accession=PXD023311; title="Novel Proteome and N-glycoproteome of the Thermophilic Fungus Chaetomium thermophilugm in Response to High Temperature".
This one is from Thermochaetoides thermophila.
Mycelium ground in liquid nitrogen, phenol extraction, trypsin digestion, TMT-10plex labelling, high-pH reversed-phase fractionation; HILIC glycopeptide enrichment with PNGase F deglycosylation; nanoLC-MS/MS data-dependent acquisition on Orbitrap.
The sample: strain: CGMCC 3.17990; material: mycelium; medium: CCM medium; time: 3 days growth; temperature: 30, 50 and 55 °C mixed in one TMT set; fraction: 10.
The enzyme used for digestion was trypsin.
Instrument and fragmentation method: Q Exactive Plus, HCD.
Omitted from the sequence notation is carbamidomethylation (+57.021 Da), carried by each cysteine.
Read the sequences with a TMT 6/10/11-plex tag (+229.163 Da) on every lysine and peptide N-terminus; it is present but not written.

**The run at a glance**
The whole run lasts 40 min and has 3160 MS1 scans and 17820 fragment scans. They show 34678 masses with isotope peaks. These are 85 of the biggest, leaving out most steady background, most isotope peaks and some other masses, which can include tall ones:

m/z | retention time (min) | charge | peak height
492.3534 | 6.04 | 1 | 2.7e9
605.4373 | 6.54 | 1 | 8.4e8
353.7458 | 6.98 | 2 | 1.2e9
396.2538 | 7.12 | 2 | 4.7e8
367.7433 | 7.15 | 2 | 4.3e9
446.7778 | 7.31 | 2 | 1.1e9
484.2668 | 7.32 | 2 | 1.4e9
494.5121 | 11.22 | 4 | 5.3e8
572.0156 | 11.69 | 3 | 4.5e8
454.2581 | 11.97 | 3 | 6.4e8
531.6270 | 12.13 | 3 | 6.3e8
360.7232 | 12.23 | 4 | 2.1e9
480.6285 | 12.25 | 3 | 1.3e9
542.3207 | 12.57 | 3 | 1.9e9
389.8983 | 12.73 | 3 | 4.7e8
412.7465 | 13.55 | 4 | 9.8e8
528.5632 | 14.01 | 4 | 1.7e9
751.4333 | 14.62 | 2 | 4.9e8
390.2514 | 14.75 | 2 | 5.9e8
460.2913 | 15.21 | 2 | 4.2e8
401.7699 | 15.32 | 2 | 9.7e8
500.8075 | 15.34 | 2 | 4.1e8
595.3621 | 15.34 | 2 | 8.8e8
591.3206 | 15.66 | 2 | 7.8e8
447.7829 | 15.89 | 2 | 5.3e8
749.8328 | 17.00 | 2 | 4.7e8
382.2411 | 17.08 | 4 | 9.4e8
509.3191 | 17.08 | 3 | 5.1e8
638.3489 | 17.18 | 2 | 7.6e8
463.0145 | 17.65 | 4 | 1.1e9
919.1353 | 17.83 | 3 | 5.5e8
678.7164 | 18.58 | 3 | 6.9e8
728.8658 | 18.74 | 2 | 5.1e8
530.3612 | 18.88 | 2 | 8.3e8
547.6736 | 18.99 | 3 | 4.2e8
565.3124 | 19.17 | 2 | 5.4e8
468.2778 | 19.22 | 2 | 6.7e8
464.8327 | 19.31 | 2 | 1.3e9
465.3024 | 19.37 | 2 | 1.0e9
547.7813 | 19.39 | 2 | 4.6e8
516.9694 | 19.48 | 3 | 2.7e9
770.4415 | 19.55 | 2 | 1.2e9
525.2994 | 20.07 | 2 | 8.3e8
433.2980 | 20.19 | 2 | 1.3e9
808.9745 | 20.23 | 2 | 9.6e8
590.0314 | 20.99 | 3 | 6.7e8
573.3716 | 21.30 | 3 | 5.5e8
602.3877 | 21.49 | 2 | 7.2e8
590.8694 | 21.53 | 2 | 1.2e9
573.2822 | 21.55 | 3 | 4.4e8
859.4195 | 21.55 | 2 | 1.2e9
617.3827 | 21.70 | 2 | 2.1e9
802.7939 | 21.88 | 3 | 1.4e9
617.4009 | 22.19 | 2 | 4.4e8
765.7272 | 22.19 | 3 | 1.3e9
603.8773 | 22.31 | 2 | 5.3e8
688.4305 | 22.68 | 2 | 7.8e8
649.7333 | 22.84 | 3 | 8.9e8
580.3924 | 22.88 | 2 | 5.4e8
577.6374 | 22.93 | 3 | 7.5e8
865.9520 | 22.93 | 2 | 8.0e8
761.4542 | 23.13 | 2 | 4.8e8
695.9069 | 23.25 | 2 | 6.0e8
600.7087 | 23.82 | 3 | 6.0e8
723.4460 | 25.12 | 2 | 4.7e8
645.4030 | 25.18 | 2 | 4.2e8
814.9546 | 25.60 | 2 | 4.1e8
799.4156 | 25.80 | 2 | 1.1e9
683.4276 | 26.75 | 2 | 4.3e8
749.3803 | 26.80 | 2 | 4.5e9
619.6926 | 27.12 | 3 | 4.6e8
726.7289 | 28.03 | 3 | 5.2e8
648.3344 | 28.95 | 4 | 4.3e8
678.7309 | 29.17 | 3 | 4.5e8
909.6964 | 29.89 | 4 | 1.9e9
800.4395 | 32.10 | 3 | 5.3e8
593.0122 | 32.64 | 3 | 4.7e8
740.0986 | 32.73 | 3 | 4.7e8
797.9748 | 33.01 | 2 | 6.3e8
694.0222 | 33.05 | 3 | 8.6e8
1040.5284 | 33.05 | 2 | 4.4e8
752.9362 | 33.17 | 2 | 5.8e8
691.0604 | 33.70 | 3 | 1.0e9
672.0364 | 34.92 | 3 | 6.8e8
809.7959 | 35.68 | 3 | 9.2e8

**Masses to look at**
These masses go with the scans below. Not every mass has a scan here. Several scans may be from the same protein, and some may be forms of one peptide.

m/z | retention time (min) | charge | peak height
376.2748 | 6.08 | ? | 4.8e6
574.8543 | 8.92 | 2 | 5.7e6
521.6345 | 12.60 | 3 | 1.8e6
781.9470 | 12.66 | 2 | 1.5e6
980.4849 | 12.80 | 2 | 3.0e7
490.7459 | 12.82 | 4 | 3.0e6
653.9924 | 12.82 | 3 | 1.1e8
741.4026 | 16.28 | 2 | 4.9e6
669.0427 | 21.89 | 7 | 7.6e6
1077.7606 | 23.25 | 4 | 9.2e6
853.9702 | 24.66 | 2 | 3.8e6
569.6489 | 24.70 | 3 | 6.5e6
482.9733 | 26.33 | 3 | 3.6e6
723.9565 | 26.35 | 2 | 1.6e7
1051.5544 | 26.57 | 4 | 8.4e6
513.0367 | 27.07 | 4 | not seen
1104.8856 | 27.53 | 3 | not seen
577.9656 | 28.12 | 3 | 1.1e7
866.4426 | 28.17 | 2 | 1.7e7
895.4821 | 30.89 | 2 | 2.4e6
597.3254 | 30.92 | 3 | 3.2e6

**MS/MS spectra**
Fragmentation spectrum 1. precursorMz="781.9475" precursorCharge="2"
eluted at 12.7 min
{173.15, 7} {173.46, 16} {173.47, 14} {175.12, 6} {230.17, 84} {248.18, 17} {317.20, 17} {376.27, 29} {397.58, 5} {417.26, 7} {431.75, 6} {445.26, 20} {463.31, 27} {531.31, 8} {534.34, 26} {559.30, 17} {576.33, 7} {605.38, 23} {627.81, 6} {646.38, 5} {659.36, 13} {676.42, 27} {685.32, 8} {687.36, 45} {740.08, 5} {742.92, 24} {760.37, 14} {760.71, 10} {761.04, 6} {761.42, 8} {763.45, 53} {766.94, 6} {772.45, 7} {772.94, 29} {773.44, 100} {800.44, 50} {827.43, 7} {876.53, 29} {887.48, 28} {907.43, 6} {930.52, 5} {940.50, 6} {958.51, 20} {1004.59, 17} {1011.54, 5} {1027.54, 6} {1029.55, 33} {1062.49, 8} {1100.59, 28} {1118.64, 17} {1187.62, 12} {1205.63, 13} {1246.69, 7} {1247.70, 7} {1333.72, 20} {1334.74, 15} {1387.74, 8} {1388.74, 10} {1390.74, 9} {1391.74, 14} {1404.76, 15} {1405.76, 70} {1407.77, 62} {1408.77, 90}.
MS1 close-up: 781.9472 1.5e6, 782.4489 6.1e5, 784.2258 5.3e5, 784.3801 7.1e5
Labelled peaks: 376.27 y1; 463.31 y2; 534.34 y3; 605.38 y4; 676.42 y5; 763.45 y6; 876.53 y7; 1004.59 y8; 1118.64 y9; 1246.69 y10; 317.20 b1; 445.26 b2; 559.30 b3; 687.36 b4; 800.44 b5; 887.48 b6; 958.51 b7; 1029.55 b8; 1100.59 b9; 1187.62 b10; 940.50 b7-H2O; 1011.54 b8-H2O; 417.26 a2; 531.31 a3; 659.36 a4; 772.45 a5; 930.52 a7; 772.94 parent-H2O++; 773.44 parent-NH3++; 230.17 tag ion; 1247.70 y10 13C
Rank 1: SQNQLSAAASK
Posterior probability: 99%
Close rivals: none found

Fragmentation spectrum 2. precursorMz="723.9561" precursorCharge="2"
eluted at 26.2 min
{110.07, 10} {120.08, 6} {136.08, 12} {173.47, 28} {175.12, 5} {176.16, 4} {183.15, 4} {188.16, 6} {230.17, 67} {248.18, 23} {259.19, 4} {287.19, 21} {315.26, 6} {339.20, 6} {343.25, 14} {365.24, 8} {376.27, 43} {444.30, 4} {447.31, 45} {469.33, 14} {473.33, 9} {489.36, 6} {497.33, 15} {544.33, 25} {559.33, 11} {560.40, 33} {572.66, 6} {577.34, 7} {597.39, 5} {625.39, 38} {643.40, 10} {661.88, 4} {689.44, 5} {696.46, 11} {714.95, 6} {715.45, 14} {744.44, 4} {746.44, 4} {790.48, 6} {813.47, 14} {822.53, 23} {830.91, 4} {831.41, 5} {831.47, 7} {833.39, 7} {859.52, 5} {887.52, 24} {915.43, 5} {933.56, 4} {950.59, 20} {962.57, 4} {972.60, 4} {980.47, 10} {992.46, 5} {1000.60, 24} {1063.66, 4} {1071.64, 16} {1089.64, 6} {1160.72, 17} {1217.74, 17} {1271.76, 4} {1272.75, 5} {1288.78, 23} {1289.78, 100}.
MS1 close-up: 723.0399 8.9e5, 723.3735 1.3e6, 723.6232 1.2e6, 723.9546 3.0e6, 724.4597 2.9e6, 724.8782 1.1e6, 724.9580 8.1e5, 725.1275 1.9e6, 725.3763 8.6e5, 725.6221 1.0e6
Labelled peaks: 376.27 y1; 447.31 y2; 560.40 y3; 822.53 y5; 950.59 y6; 1063.66 y7; 1160.72 y8; 287.19 b1; 497.33 b3; 625.39 b4; 887.52 b6; 1000.60 b7; 1071.64 b8; 933.56 y6-NH3; 259.19 a1; 469.33 a3; 597.39 a4; 859.52 a6; 972.60 a7; 714.95 parent-H2O++; 715.45 parent-NH3++; 339.20 internal PIQ; 136.08 Y immonium; 230.17 tag ion
Rank 1: GPIQVYLAK
Posterior probability: 99%
Close rivals: none found

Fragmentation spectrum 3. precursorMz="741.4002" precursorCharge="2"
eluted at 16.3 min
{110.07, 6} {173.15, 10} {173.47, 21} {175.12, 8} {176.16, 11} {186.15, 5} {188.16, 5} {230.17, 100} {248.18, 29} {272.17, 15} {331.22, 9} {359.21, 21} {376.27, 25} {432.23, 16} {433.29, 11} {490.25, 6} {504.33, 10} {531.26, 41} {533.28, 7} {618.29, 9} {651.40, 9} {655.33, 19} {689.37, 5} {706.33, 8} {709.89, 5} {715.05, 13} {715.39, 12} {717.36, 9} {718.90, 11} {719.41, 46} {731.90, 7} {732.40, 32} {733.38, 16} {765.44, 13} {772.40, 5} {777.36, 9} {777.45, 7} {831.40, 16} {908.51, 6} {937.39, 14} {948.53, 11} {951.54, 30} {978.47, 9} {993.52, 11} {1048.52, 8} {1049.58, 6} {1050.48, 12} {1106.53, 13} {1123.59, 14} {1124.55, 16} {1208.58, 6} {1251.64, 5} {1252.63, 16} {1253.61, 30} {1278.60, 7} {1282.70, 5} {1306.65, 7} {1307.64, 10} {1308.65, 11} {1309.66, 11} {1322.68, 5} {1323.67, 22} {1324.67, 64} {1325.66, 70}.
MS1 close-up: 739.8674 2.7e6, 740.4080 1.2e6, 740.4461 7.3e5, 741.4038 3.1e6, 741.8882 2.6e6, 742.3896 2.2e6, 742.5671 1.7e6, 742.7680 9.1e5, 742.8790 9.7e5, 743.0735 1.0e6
Labelled peaks: 376.27 y1; 504.33 y2; 651.40 y3; 765.44 y4; 951.54 y6; 1123.59 y8; 359.21 b1; 531.26 b3; 618.29 b4; 717.36 b5; 831.40 b6; 978.47 b7; 1106.53 b8; 331.22 a1; 689.37 a5; 732.40 parent-H2O++; 230.17 tag ion
Rank 1: EGDSVNFQK
Posterior probability: 99%
Close rivals: none found

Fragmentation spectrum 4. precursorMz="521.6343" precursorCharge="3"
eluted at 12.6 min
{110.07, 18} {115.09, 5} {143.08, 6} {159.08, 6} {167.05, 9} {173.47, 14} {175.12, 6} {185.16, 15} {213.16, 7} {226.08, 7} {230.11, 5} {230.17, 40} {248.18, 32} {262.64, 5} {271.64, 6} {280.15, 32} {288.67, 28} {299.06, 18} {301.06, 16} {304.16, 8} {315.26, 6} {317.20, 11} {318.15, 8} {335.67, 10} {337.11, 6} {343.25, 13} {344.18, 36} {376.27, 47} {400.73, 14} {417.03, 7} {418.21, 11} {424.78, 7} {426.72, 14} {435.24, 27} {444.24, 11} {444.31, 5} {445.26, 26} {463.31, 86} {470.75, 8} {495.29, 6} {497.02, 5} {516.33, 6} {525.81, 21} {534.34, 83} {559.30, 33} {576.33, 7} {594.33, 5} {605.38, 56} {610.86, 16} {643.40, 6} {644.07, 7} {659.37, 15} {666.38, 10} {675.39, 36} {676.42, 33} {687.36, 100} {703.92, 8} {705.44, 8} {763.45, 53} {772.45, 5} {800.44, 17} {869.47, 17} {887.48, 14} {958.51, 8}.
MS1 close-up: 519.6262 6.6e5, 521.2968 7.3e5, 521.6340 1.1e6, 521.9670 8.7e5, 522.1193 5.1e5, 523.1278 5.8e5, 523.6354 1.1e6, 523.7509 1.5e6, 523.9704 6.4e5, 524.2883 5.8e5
Same neutral mass as scan 1, at another charge and at about the same time. Shared peaks include scan 1's b6, b7, y1, y2, y3, y4, y5 and y6.
Labelled peaks: 376.27 y1; 463.31 y2; 534.34 y3; 605.38 y4; 676.42 y5; 763.45 y6; 317.20 b1; 445.26 b2; 559.30 b3; 687.36 b4; 800.44 b5; 887.48 b6; 958.51 b7; 516.33 y3-H2O; 869.47 b6-H2O; 659.37 a4; 772.45 a5; 115.09 internal AA-CO; 143.08 internal AA; 159.08 internal SA; 230.11 internal SAA; 230.17 tag ion
Rank 1: SQNQLSAAASK
Posterior probability: 99%
Close rivals: none found

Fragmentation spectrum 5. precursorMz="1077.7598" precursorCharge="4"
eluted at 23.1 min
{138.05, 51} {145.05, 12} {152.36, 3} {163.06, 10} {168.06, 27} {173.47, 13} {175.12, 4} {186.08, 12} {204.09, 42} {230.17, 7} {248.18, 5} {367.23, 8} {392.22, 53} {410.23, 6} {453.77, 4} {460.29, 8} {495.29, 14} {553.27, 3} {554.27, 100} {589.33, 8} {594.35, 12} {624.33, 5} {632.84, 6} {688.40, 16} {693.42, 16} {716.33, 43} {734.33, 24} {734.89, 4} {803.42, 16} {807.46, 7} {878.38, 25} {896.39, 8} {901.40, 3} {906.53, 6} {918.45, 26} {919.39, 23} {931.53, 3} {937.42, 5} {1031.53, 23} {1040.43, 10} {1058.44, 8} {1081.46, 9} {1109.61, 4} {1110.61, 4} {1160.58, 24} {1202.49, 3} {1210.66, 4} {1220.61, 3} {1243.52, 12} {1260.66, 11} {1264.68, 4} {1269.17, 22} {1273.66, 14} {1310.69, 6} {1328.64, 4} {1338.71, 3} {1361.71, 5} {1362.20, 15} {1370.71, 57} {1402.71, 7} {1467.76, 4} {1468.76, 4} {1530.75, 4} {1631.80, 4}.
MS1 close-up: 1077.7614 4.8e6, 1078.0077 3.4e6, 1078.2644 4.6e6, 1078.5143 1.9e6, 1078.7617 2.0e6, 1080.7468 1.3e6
Labelled peaks: 175.12 y1; 460.29 y4; 589.33 y5; 688.40 y6; 803.42 y7; 918.45 y8; 1031.53 y9; 1160.58 y10; 1273.66 y11; 1402.71 y12; 1530.75 y13; 1631.80 y14; 367.23 b1; 495.29 b2; 594.35 b3; 693.42 b4; 807.46 b5; 906.53 b6; 453.77 b6++; 1264.68 b9; 632.84 b9++; 624.33 b9-NH3++; 138.05 HexNAc fragment; 168.06 HexNAc-2H2O; 186.08 HexNAc-H2O; 204.09 HexNAc; 1269.17 Y0++; 1370.71 Y1++; 230.17 tag ion
Rank 1: HQVVNVTQEIEIDDVEALTR with an N-glycan of about 1769 Da, composition not settled, taking the precursor as the M+2 isotope peak
Posterior probability: 90%
Close rivals: none found

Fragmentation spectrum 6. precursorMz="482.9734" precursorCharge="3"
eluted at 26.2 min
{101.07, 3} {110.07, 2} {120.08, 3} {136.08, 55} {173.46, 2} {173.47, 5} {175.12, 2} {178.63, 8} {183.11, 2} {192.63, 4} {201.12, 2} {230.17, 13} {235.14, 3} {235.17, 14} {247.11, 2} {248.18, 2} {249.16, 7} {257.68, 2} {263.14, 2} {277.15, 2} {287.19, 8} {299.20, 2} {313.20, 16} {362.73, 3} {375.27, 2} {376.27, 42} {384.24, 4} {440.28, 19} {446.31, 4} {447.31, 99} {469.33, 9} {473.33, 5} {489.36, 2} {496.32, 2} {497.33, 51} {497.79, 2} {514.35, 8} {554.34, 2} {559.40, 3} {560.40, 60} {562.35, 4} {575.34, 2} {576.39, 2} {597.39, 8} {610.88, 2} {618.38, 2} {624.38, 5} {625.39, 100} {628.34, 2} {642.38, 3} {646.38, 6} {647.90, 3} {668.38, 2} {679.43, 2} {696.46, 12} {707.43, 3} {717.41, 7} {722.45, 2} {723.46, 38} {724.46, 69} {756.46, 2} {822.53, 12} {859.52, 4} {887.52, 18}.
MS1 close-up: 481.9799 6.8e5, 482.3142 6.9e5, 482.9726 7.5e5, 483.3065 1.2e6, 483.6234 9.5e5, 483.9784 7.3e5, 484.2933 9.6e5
Same neutral mass as scan 2, in a different charge state and at about the same time. Recurring here: scan 2's b1, b3, b4, b6, y1, y2, y3 and y5.
Labelled peaks: 376.27 y1; 447.31 y2; 560.40 y3; 723.46 y4; 822.53 y5; 287.19 b1; 384.24 b2; 497.33 b3; 625.39 b4; 724.46 b5; 887.52 b6; 707.43 b5-NH3; 469.33 a3; 597.39 a4; 696.46 a5; 859.52 a6; 235.14 internal VY-CO; 249.16 internal YL-CO; 263.14 internal VY; 277.15 internal YL; 101.07 Q immonium; 136.08 Y immonium; 230.17 tag ion
Rank 1: GPIQVYLAK
Posterior probability: 99%
Close rivals: none found

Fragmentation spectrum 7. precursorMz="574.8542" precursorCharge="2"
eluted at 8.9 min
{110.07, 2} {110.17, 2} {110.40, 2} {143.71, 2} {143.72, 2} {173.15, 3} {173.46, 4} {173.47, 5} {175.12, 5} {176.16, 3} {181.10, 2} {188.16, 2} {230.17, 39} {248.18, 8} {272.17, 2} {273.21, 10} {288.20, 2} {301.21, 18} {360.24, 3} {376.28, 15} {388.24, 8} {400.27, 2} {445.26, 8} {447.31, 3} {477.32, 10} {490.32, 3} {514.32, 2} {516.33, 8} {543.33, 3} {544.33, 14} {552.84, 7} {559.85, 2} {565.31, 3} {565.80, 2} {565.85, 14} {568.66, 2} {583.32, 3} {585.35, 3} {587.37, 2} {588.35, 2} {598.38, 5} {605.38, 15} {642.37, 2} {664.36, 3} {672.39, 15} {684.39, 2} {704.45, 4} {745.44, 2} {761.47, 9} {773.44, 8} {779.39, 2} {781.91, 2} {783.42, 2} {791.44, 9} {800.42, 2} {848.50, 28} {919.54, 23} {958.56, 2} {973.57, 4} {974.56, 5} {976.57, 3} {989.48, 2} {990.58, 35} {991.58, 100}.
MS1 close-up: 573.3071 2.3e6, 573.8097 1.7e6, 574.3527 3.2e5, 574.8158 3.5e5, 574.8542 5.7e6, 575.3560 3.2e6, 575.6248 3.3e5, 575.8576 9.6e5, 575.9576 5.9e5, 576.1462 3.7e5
Labelled peaks: 376.28 y1; 477.32 y2; 605.38 y3; 704.45 y4; 761.47 y5; 848.50 y6; 301.21 b1; 388.24 b2; 445.26 b3; 544.33 b4; 672.39 b5; 773.44 b6; 587.37 y3-H2O; 588.35 y3-NH3; 273.21 a1; 360.24 a2; 516.33 a4; 745.44 a6; 565.85 parent-H2O++; 230.17 tag ion
Rank 1: ASGVQTK
Posterior probability: 99%
Close rivals: none found

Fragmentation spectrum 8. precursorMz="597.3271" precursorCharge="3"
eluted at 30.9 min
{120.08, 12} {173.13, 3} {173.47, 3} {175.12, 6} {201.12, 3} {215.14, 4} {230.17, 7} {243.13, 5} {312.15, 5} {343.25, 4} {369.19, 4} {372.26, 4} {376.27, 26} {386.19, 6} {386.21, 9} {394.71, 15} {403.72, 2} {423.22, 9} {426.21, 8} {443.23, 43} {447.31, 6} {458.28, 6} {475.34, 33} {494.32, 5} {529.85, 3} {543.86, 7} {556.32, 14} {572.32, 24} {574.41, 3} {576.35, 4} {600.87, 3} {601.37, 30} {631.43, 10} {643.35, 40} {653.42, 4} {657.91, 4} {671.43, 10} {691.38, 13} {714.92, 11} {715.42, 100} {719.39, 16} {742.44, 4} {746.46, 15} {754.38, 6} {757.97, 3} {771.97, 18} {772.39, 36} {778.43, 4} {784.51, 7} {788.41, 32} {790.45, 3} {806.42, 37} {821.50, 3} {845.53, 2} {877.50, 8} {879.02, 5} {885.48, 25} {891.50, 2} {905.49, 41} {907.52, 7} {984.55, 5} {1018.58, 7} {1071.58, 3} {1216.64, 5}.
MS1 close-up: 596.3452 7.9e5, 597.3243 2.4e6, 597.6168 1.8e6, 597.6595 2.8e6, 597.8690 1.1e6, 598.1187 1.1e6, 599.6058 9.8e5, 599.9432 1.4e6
Labelled peaks: 175.12 y1; 386.21 y3; 443.23 y4; 556.32 y5; 643.35 y6; 772.39 y7; 885.48 y8; 984.55 y9; 1071.58 y10; 343.25 b1; 458.28 b2; 572.32 b3; 719.39 b4; 806.42 b5; 905.49 b6; 1018.58 b7; 369.19 y3-NH3; 426.21 y4-NH3; 754.38 y7-H2O; 788.41 b5-H2O; 1216.64 b9-H2O; 778.43 a5; 877.50 a6; 173.13 internal SI-CO; 201.12 internal SI; 215.14 internal LE-CO; 243.13 internal LE; 120.08 F immonium; 230.17 tag ion
Rank 1: LN[Deamidated]NFSVLESIGPNR
Posterior probability: 95%
Close rivals: none found

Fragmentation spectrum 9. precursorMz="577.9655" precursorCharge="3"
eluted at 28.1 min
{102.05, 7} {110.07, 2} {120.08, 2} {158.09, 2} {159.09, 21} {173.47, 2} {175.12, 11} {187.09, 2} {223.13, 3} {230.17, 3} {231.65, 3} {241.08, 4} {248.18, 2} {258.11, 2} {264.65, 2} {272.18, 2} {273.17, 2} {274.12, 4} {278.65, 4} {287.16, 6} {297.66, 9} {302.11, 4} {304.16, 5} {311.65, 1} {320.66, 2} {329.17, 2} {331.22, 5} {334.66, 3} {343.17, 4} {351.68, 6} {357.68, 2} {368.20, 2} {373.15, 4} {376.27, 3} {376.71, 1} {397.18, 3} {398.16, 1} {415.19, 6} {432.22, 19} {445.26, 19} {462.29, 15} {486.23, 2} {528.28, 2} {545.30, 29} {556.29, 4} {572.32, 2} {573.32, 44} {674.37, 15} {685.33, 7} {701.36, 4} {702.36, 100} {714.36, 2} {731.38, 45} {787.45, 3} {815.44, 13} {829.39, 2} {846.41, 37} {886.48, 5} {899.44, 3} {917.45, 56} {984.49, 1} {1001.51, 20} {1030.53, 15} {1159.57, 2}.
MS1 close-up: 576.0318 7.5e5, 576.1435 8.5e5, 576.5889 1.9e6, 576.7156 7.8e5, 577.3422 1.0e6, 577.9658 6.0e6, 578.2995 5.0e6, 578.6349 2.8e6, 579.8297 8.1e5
Labelled peaks: 175.12 y1; 304.16 y2; 432.22 y3; 545.30 y4; 731.38 y5; 846.41 y6; 917.45 y7; 1030.53 y8; 1159.57 y9; 331.22 b1; 445.26 b2; 573.32 b3; 702.36 b4; 815.44 b5; 886.48 b6; 1001.51 b7; 158.09 y1-NH3; 415.19 y3-NH3; 528.28 y4-NH3; 714.36 y5-NH3; 357.68 y5-NH3++; 829.39 y6-NH3; 899.44 y7-H2O; 556.29 b3-NH3; 685.33 b4-NH3; 984.49 b7-NH3; 674.37 a4; 787.45 a5; 258.11 internal QE; 274.12 internal DW-CO; 302.11 internal DW; 373.15 internal ADW; 486.23 internal IADW; 102.05 E immonium; 159.09 W immonium; 230.17 tag ion
Rank 1: TNQEIADWLQER
Posterior probability: 99%
Close rivals: none found

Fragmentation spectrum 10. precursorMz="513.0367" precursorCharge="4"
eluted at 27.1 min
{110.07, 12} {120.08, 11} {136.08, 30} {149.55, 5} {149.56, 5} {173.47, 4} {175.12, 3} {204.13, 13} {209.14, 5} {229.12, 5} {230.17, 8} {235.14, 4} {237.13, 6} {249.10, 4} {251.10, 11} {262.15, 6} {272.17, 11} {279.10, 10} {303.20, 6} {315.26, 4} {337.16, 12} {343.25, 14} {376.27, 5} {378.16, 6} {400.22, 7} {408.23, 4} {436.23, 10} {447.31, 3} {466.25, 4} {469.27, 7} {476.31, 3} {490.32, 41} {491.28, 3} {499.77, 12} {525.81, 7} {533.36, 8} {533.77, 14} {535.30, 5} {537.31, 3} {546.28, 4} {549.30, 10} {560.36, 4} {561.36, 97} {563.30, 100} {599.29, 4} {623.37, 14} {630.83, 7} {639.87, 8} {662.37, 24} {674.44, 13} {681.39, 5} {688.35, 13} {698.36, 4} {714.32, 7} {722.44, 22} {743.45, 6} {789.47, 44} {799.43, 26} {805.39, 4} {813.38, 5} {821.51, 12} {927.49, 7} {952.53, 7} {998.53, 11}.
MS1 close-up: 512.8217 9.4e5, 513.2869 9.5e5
Labelled peaks: 175.12 y1; 272.17 y2; 466.25 y4; 563.30 y5; 662.37 y6; 799.43 y7; 400.22 y7++; 927.49 y8; 998.53 y9; 499.77 y9++; 549.30 y10++; 630.83 y11++; 688.35 y12++; 343.25 b1; 490.32 b2; 561.36 b3; 674.44 b4; 789.47 b5; 952.53 b6; 546.28 y5-NH3; 315.26 a1; 533.36 a3; 209.14 internal HV-CO; 229.12 internal ID; 237.13 internal HV; 251.10 internal DY-CO; 279.10 internal DY; 337.16 internal AQH; 378.16 internal DYV; 436.23 internal VAQH; 110.07 H immonium; 120.08 F immonium; 136.08 Y immonium; 230.17 tag ion
Rank 1: LFAIDYVAQHVPGHPR
Posterior probability: 99%
Close rivals: none found

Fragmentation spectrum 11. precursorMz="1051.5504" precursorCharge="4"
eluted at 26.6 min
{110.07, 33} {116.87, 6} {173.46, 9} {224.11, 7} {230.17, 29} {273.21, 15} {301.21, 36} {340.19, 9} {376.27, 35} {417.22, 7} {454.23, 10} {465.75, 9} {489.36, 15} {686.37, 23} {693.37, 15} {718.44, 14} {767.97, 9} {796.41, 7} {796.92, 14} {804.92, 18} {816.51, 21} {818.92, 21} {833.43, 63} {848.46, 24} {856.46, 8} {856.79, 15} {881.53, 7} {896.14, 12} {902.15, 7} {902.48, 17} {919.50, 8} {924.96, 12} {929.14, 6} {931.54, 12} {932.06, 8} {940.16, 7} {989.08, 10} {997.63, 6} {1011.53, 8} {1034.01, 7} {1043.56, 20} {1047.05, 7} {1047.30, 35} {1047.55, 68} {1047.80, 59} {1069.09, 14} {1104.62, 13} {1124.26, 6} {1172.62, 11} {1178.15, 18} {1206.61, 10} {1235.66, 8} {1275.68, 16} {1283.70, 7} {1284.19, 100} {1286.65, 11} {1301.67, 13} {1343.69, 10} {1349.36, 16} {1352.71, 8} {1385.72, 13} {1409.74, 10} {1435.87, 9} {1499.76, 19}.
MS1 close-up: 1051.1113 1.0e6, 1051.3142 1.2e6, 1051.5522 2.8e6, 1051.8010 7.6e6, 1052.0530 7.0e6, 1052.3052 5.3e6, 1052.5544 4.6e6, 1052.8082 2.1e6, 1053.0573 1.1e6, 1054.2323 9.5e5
Labelled peaks: 376.27 y1; 489.36 y2; 816.51 y5; 931.54 y6; 1435.87 y8; 718.44 y8++; 767.97 y9++; 881.53 y11++; 932.06 y12++; 989.08 y13++; 1069.09 y14++; 1104.62 y15++; 1178.15 y16++; 1235.66 y17++; 1284.19 y18++; 856.46 y18+++; 1352.71 y19++; 902.15 y19+++; 1409.74 y20++; 940.16 y20+++; 1124.26 y25+++; 1301.67 y30+++; 301.21 b1; 686.37 b5; 833.43 b6; 1172.62 b9; 1286.65 b10; 1385.72 b11; 1499.76 b12; 818.92 b13++; 924.96 b15++; 1034.01 b17++; 1275.68 y18-NH3++; 273.21 a1; 1047.05 parent-H2O++++; 1047.30 parent-NH3++++; 340.19 internal PIE; 454.23 internal PIEN; 110.07 H immonium; 230.17 tag ion; 856.79 y18+++ 13C; 902.48 y19+++ 13C; 1047.55 parent-NH3++++ 13C; 1047.80 parent-NH3++++ 13C2
Rank 1: APSSNFPIENVNHPDFACNTNIVFKDNNVIK
Posterior probability: 99%
Close rivals: none found

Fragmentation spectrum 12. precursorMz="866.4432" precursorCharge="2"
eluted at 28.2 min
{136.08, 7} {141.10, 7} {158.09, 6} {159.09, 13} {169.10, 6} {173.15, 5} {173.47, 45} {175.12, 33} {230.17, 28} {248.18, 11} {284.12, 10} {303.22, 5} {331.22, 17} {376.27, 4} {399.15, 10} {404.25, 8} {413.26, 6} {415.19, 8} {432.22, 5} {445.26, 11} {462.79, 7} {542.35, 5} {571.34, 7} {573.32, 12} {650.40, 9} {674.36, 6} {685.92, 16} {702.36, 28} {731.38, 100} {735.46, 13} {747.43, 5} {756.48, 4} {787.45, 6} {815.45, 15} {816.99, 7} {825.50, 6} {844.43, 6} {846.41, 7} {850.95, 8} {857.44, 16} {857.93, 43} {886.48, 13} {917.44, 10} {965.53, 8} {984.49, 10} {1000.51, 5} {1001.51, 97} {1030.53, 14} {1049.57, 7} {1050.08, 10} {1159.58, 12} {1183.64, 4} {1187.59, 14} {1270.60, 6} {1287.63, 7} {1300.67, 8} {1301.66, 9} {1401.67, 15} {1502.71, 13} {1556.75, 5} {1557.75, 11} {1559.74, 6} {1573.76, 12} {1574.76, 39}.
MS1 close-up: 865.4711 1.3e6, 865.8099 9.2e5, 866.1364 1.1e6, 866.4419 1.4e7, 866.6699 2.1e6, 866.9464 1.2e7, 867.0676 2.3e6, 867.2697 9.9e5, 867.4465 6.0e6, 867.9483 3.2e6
The same neutral mass as scan 9, at another charge and at about the same time. The peaks in common include scan 9's b7, y1, y3, y5, y6, y7, y8 and y9.
Labelled peaks: 175.12 y1; 432.22 y3; 731.38 y5; 846.41 y6; 917.44 y7; 1030.53 y8; 1159.58 y9; 1287.63 y10; 1401.67 y11; 331.22 b1; 445.26 b2; 573.32 b3; 702.36 b4; 815.45 b5; 886.48 b6; 1001.51 b7; 1187.59 b8; 1300.67 b9; 158.09 y1-NH3; 415.19 y3-NH3; 1270.60 y10-NH3; 984.49 b7-NH3; 303.22 a1; 674.36 a4; 787.45 a5; 857.44 parent-H2O++; 857.93 parent-NH3++; 159.09 W immonium; 230.17 tag ion
Rank 1: TNQEIADWLQER
Posterior probability: 99%
Close rivals: none found

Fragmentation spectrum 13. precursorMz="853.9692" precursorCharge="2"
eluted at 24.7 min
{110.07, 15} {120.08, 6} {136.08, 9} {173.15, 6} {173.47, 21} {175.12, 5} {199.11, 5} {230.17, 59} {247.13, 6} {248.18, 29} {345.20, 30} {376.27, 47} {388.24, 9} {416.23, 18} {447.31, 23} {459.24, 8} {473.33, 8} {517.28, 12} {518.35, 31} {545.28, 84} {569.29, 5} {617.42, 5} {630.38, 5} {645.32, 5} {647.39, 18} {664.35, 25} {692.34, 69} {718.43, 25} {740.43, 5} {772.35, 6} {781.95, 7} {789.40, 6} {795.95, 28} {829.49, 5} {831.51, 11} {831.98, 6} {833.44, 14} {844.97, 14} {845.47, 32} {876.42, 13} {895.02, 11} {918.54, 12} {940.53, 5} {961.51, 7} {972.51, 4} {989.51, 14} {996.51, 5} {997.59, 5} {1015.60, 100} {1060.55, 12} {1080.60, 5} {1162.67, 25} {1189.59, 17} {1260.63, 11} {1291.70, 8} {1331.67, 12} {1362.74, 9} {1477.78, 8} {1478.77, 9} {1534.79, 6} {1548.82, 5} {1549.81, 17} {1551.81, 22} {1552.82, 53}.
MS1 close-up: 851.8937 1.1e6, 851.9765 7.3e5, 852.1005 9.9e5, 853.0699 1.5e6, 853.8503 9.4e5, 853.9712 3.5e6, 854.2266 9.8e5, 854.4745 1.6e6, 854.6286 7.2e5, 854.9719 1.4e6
Labelled peaks: 376.27 y1; 447.31 y2; 518.35 y3; 647.39 y4; 718.43 y5; 831.51 y6; 918.54 y7; 1015.60 y8; 1162.67 y9; 1291.70 y10; 1362.74 y11; 345.20 b1; 416.23 b2; 545.28 b3; 692.34 b4; 789.40 b5; 876.42 b6; 989.51 b7; 1060.55 b8; 1189.59 b9; 1260.63 b10; 1331.67 b11; 997.59 y8-H2O; 388.24 a2; 517.28 a3; 664.35 a4; 961.51 a7; 844.97 parent-H2O++; 569.29 internal PSLAEA; 120.08 F immonium; 230.17 tag ion
Rank 1: DAEFPSLAEAAK
Posterior probability: 99%
Close rivals: none found

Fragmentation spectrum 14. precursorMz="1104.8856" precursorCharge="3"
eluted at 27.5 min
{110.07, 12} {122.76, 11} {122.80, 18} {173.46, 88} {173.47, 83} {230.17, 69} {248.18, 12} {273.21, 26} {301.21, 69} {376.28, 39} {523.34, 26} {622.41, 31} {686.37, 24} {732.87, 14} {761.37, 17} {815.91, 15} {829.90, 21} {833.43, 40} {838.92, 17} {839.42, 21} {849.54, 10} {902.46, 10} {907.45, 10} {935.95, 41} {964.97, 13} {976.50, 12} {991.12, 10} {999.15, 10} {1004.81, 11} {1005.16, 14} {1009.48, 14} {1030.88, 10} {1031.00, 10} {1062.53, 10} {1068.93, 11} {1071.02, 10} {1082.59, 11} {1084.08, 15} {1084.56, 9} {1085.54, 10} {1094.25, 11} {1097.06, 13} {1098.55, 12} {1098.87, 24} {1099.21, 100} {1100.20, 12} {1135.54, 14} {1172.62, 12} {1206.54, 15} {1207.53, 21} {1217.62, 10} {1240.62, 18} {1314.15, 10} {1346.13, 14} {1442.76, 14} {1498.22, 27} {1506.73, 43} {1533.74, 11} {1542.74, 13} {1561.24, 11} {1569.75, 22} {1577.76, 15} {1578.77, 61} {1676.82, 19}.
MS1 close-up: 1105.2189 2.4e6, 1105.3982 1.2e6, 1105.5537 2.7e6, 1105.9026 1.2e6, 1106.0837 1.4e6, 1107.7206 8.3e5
Relative to scan 11, this peptide measures about 890.54 Da lighter. Shared peaks include that scan's b1, b5, b6, b9 and y1. Moved by the same mass, divided by the ion's charge: scan 11's y18++ to 838.92 (y12++ here), y19++ to 907.45 (y13++ here).
Labelled peaks: 376.28 y1; 523.34 y2; 622.41 y3; 849.54 y5; 1442.76 y10; 1676.82 y12; 838.92 y12++; 907.45 y13++; 1071.02 y16++; 1135.54 y17++; 1240.62 y19++; 1314.15 y20++; 1506.73 y24++; 301.21 b1; 686.37 b5; 833.43 b6; 1172.62 b9; 935.95 b15++; 1009.48 b16++; 1346.13 b22++; 829.90 y12-H2O++; 1498.22 y24-NH3++; 273.21 a1; 1098.87 parent-H2O+++; 1099.21 parent-NH3+++; 110.07 H immonium; 230.17 tag ion; 839.42 y12++ 13C
Rank 1: APSSNFPIENVNHPDFACNTNIVFK with a sodium ion in place of a proton (+21.982 Da) (unlocalised)
Posterior probability: 90%
Close rivals: none found

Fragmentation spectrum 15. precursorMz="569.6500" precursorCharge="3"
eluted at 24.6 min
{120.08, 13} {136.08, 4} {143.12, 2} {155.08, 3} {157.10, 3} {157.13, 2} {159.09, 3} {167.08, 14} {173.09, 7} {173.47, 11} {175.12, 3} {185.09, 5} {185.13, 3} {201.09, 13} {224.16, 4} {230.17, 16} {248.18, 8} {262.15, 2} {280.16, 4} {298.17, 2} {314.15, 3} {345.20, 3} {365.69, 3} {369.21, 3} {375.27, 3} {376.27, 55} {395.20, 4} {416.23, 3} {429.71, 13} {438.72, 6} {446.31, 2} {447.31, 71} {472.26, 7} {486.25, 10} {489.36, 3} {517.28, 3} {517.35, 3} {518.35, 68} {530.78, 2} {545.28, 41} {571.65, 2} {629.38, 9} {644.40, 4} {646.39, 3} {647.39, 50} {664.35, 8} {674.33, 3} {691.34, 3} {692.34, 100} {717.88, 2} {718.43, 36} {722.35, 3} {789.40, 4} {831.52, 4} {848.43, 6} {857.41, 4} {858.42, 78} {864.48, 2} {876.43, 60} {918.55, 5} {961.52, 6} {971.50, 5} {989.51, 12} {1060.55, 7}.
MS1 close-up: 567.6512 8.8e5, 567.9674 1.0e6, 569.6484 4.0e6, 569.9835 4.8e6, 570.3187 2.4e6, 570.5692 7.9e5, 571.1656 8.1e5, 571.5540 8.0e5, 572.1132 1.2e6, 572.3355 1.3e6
Same neutral mass as scan 13, in a different charge state and at about the same time. Shared peaks include scan 13's b8, y1, y2, y3, y4, y5, y6 and y7.
Labelled peaks: 376.27 y1; 447.31 y2; 224.16 y2++; 518.35 y3; 647.39 y4; 718.43 y5; 831.52 y6; 918.55 y7; 345.20 b1; 416.23 b2; 545.28 b3; 692.34 b4; 789.40 b5; 876.43 b6; 989.51 b7; 1060.55 b8; 629.38 y4-H2O; 674.33 b4-H2O; 858.42 b6-H2O; 971.50 b7-H2O; 517.28 a3; 664.35 a4; 848.43 a6; 961.52 a7; 157.10 internal PS-CO; 157.13 internal LA-CO; 167.08 internal PS-H2O; 173.09 internal AE-CO; 185.09 internal PS; 185.13 internal LA; 201.09 internal AE; 280.16 internal PSL-H2O; 298.17 internal PSL; 369.21 internal PSLA; 120.08 F immonium; 230.17 tag ion
Rank 1: DAEFPSLAEAAK
Posterior probability: 99%
Close rivals: none found

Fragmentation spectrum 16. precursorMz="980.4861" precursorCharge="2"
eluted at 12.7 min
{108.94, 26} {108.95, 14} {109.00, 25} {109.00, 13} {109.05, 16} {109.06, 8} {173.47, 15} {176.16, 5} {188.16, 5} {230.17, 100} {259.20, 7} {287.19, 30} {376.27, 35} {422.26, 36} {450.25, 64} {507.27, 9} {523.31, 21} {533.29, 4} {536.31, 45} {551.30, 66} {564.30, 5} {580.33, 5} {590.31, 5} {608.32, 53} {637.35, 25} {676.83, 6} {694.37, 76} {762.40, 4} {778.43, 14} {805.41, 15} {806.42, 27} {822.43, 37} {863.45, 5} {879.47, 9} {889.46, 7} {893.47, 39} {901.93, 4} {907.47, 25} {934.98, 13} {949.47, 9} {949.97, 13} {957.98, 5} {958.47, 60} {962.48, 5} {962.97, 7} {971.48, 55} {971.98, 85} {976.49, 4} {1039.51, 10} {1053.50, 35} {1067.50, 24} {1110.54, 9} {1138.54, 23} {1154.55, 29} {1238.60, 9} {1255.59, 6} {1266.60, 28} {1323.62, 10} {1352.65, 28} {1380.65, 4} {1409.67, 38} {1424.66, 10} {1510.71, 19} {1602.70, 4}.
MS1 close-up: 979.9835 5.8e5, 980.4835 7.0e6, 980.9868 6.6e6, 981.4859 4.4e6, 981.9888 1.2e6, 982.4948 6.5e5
Labelled peaks: 376.27 y1; 536.31 y2; 637.35 y3; 694.37 y4; 822.43 y5; 893.47 y6; 1053.50 y7; 1154.55 y8; 1255.59 y9; 1352.65 y10; 676.83 y10++; 1409.67 y11; 1510.71 y12; 287.19 b1; 450.25 b2; 551.30 b3; 608.32 b4; 806.42 b6; 907.47 b7; 1067.50 b8; 1138.54 b9; 1266.60 b10; 1323.62 b11; 1424.66 b12; 805.41 y5-NH3; 533.29 b3-H2O; 590.31 b4-H2O; 889.46 b7-H2O; 259.20 a1; 422.26 a2; 523.31 a3; 580.33 a4; 778.43 a6; 879.47 a7; 1039.51 a8; 1110.54 a9; 1238.60 a10; 971.48 parent-H2O++; 971.98 parent-NH3++; 230.17 tag ion
Rank 1: GYTGPTTCAQGTCK
Posterior probability: 99%
Close rivals: none found

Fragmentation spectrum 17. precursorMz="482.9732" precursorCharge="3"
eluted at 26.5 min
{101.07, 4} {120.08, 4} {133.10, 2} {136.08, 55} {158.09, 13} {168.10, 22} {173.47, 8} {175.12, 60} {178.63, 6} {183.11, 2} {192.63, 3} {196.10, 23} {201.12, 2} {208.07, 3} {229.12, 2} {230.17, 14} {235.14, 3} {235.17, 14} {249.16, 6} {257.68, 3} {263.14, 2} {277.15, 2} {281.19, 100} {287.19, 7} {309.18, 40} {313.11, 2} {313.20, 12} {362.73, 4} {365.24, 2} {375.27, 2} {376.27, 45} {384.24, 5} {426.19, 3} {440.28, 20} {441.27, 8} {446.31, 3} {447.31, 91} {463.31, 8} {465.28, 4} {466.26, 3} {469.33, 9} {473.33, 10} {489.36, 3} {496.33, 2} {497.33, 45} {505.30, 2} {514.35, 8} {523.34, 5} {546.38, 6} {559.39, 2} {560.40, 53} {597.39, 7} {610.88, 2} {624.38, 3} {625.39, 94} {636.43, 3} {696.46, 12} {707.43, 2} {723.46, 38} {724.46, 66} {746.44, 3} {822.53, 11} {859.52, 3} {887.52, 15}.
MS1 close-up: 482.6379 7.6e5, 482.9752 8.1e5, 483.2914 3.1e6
The same neutral mass as scan 2, at another charge and at about the same time. The peaks in common include that scan's b1, b3, b4, b6, y1, y2, y3 and y5.
Labelled peaks: 376.27 y1; 447.31 y2; 560.40 y3; 723.46 y4; 822.53 y5; 287.19 b1; 384.24 b2; 497.33 b3; 625.39 b4; 724.46 b5; 887.52 b6; 707.43 b5-NH3; 469.33 a3; 597.39 a4; 696.46 a5; 859.52 a6; 235.14 internal VY-CO; 249.16 internal YL-CO; 263.14 internal VY; 277.15 internal YL; 101.07 Q immonium; 136.08 Y immonium; 230.17 tag ion
Rank 1: GPIQVYLAK
Posterior probability: 99%
Close rivals: none found

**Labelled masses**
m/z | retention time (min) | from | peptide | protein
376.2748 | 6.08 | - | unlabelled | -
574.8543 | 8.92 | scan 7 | ASGVQTK | Putative suppressor of profilin protein (G0S7K3)
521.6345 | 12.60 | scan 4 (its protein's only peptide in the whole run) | SQNQLSAAASK | Calcineurin-like phosphoesterase domain-containing protein (G0SI65) (rests on one peptide)
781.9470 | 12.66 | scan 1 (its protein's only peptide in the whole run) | SQNQLSAAASK | Calcineurin-like phosphoesterase domain-containing protein (G0SI65) (rests on one peptide)
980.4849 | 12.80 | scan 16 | GYTGPTTCAQGTCK | lytic cellulose monooxygenase (C4-dehydrogenating) (G0RYX6)
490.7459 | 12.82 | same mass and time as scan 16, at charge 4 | GYTGPTTCAQGTCK | lytic cellulose monooxygenase (C4-dehydrogenating) (G0RYX6)
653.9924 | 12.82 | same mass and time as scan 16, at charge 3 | GYTGPTTCAQGTCK | lytic cellulose monooxygenase (C4-dehydrogenating) (G0RYX6)
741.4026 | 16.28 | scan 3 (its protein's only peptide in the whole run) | EGDSVNFQK | Condensin complex subunit 2 (G0SBJ6) (rests on one peptide)
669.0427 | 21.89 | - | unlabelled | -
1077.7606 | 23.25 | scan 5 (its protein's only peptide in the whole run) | HQVVNVTQEIEIDDVEALTR carrying about 1769 Da of N-glycan of unsettled composition, taking the precursor as the M+2 isotope peak | Uncharacterized protein (G0RZP6) (rests on one peptide)
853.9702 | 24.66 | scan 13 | DAEFPSLAEAAK | Protein arginine N-methyltransferase (G0RY83)
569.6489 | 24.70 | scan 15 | DAEFPSLAEAAK | Protein arginine N-methyltransferase (G0RY83)
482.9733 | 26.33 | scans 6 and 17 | GPIQVYLAK | lytic cellulose monooxygenase (C4-dehydrogenating) (G0RYX6)
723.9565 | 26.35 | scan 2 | GPIQVYLAK | lytic cellulose monooxygenase (C4-dehydrogenating) (G0RYX6)
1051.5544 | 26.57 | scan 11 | APSSNFPIENVNHPDFACNTNIVFKDNNVIK | lytic cellulose monooxygenase (C4-dehydrogenating) (G0RYX6)
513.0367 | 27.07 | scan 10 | LFAIDYVAQHVPGHPR | Protein arginine N-methyltransferase (G0RY83)
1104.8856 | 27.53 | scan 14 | APSSNFPIENVNHPDFACNTNIVFK with a sodium ion in place of a proton (+21.982 Da) (unlocalised) | lytic cellulose monooxygenase (C4-dehydrogenating) (G0RYX6)
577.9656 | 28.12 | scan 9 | TNQEIADWLQER | Putative suppressor of profilin protein (G0S7K3)
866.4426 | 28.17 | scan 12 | TNQEIADWLQER | Putative suppressor of profilin protein (G0S7K3)
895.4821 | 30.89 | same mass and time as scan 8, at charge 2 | LN[Deamidated]NFSVLESIGPNR | Putative suppressor of profilin protein (G0S7K3)
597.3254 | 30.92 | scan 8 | LN[Deamidated]NFSVLESIGPNR | Putative suppressor of profilin protein (G0S7K3)

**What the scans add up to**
- Scans 2, 6, 11, 14, 16 and 17: 4 peptides of lytic cellulose monooxygenase (C4-dehydrogenating) (CTHT_0000930, G0RYX6, Chaetomium thermophilum). These scans cover residues 37-67, 101-109 and 285-298 of its 309 residues.
- Scans 7, 8, 9 and 12: 3 peptides of Putative suppressor of profilin protein (CTHT_0036620, G0S7K3, Chaetomium thermophilum). These scans cover residues 38-49, 633-646 and 739-745 of its 867 residues.
- Scans 10, 13 and 15: 2 peptides of Protein arginine N-methyltransferase (CTHT_0005770, G0RY83, Chaetomium thermophilum). These scans cover residues 333-344 and 604-619 of its 793 residues.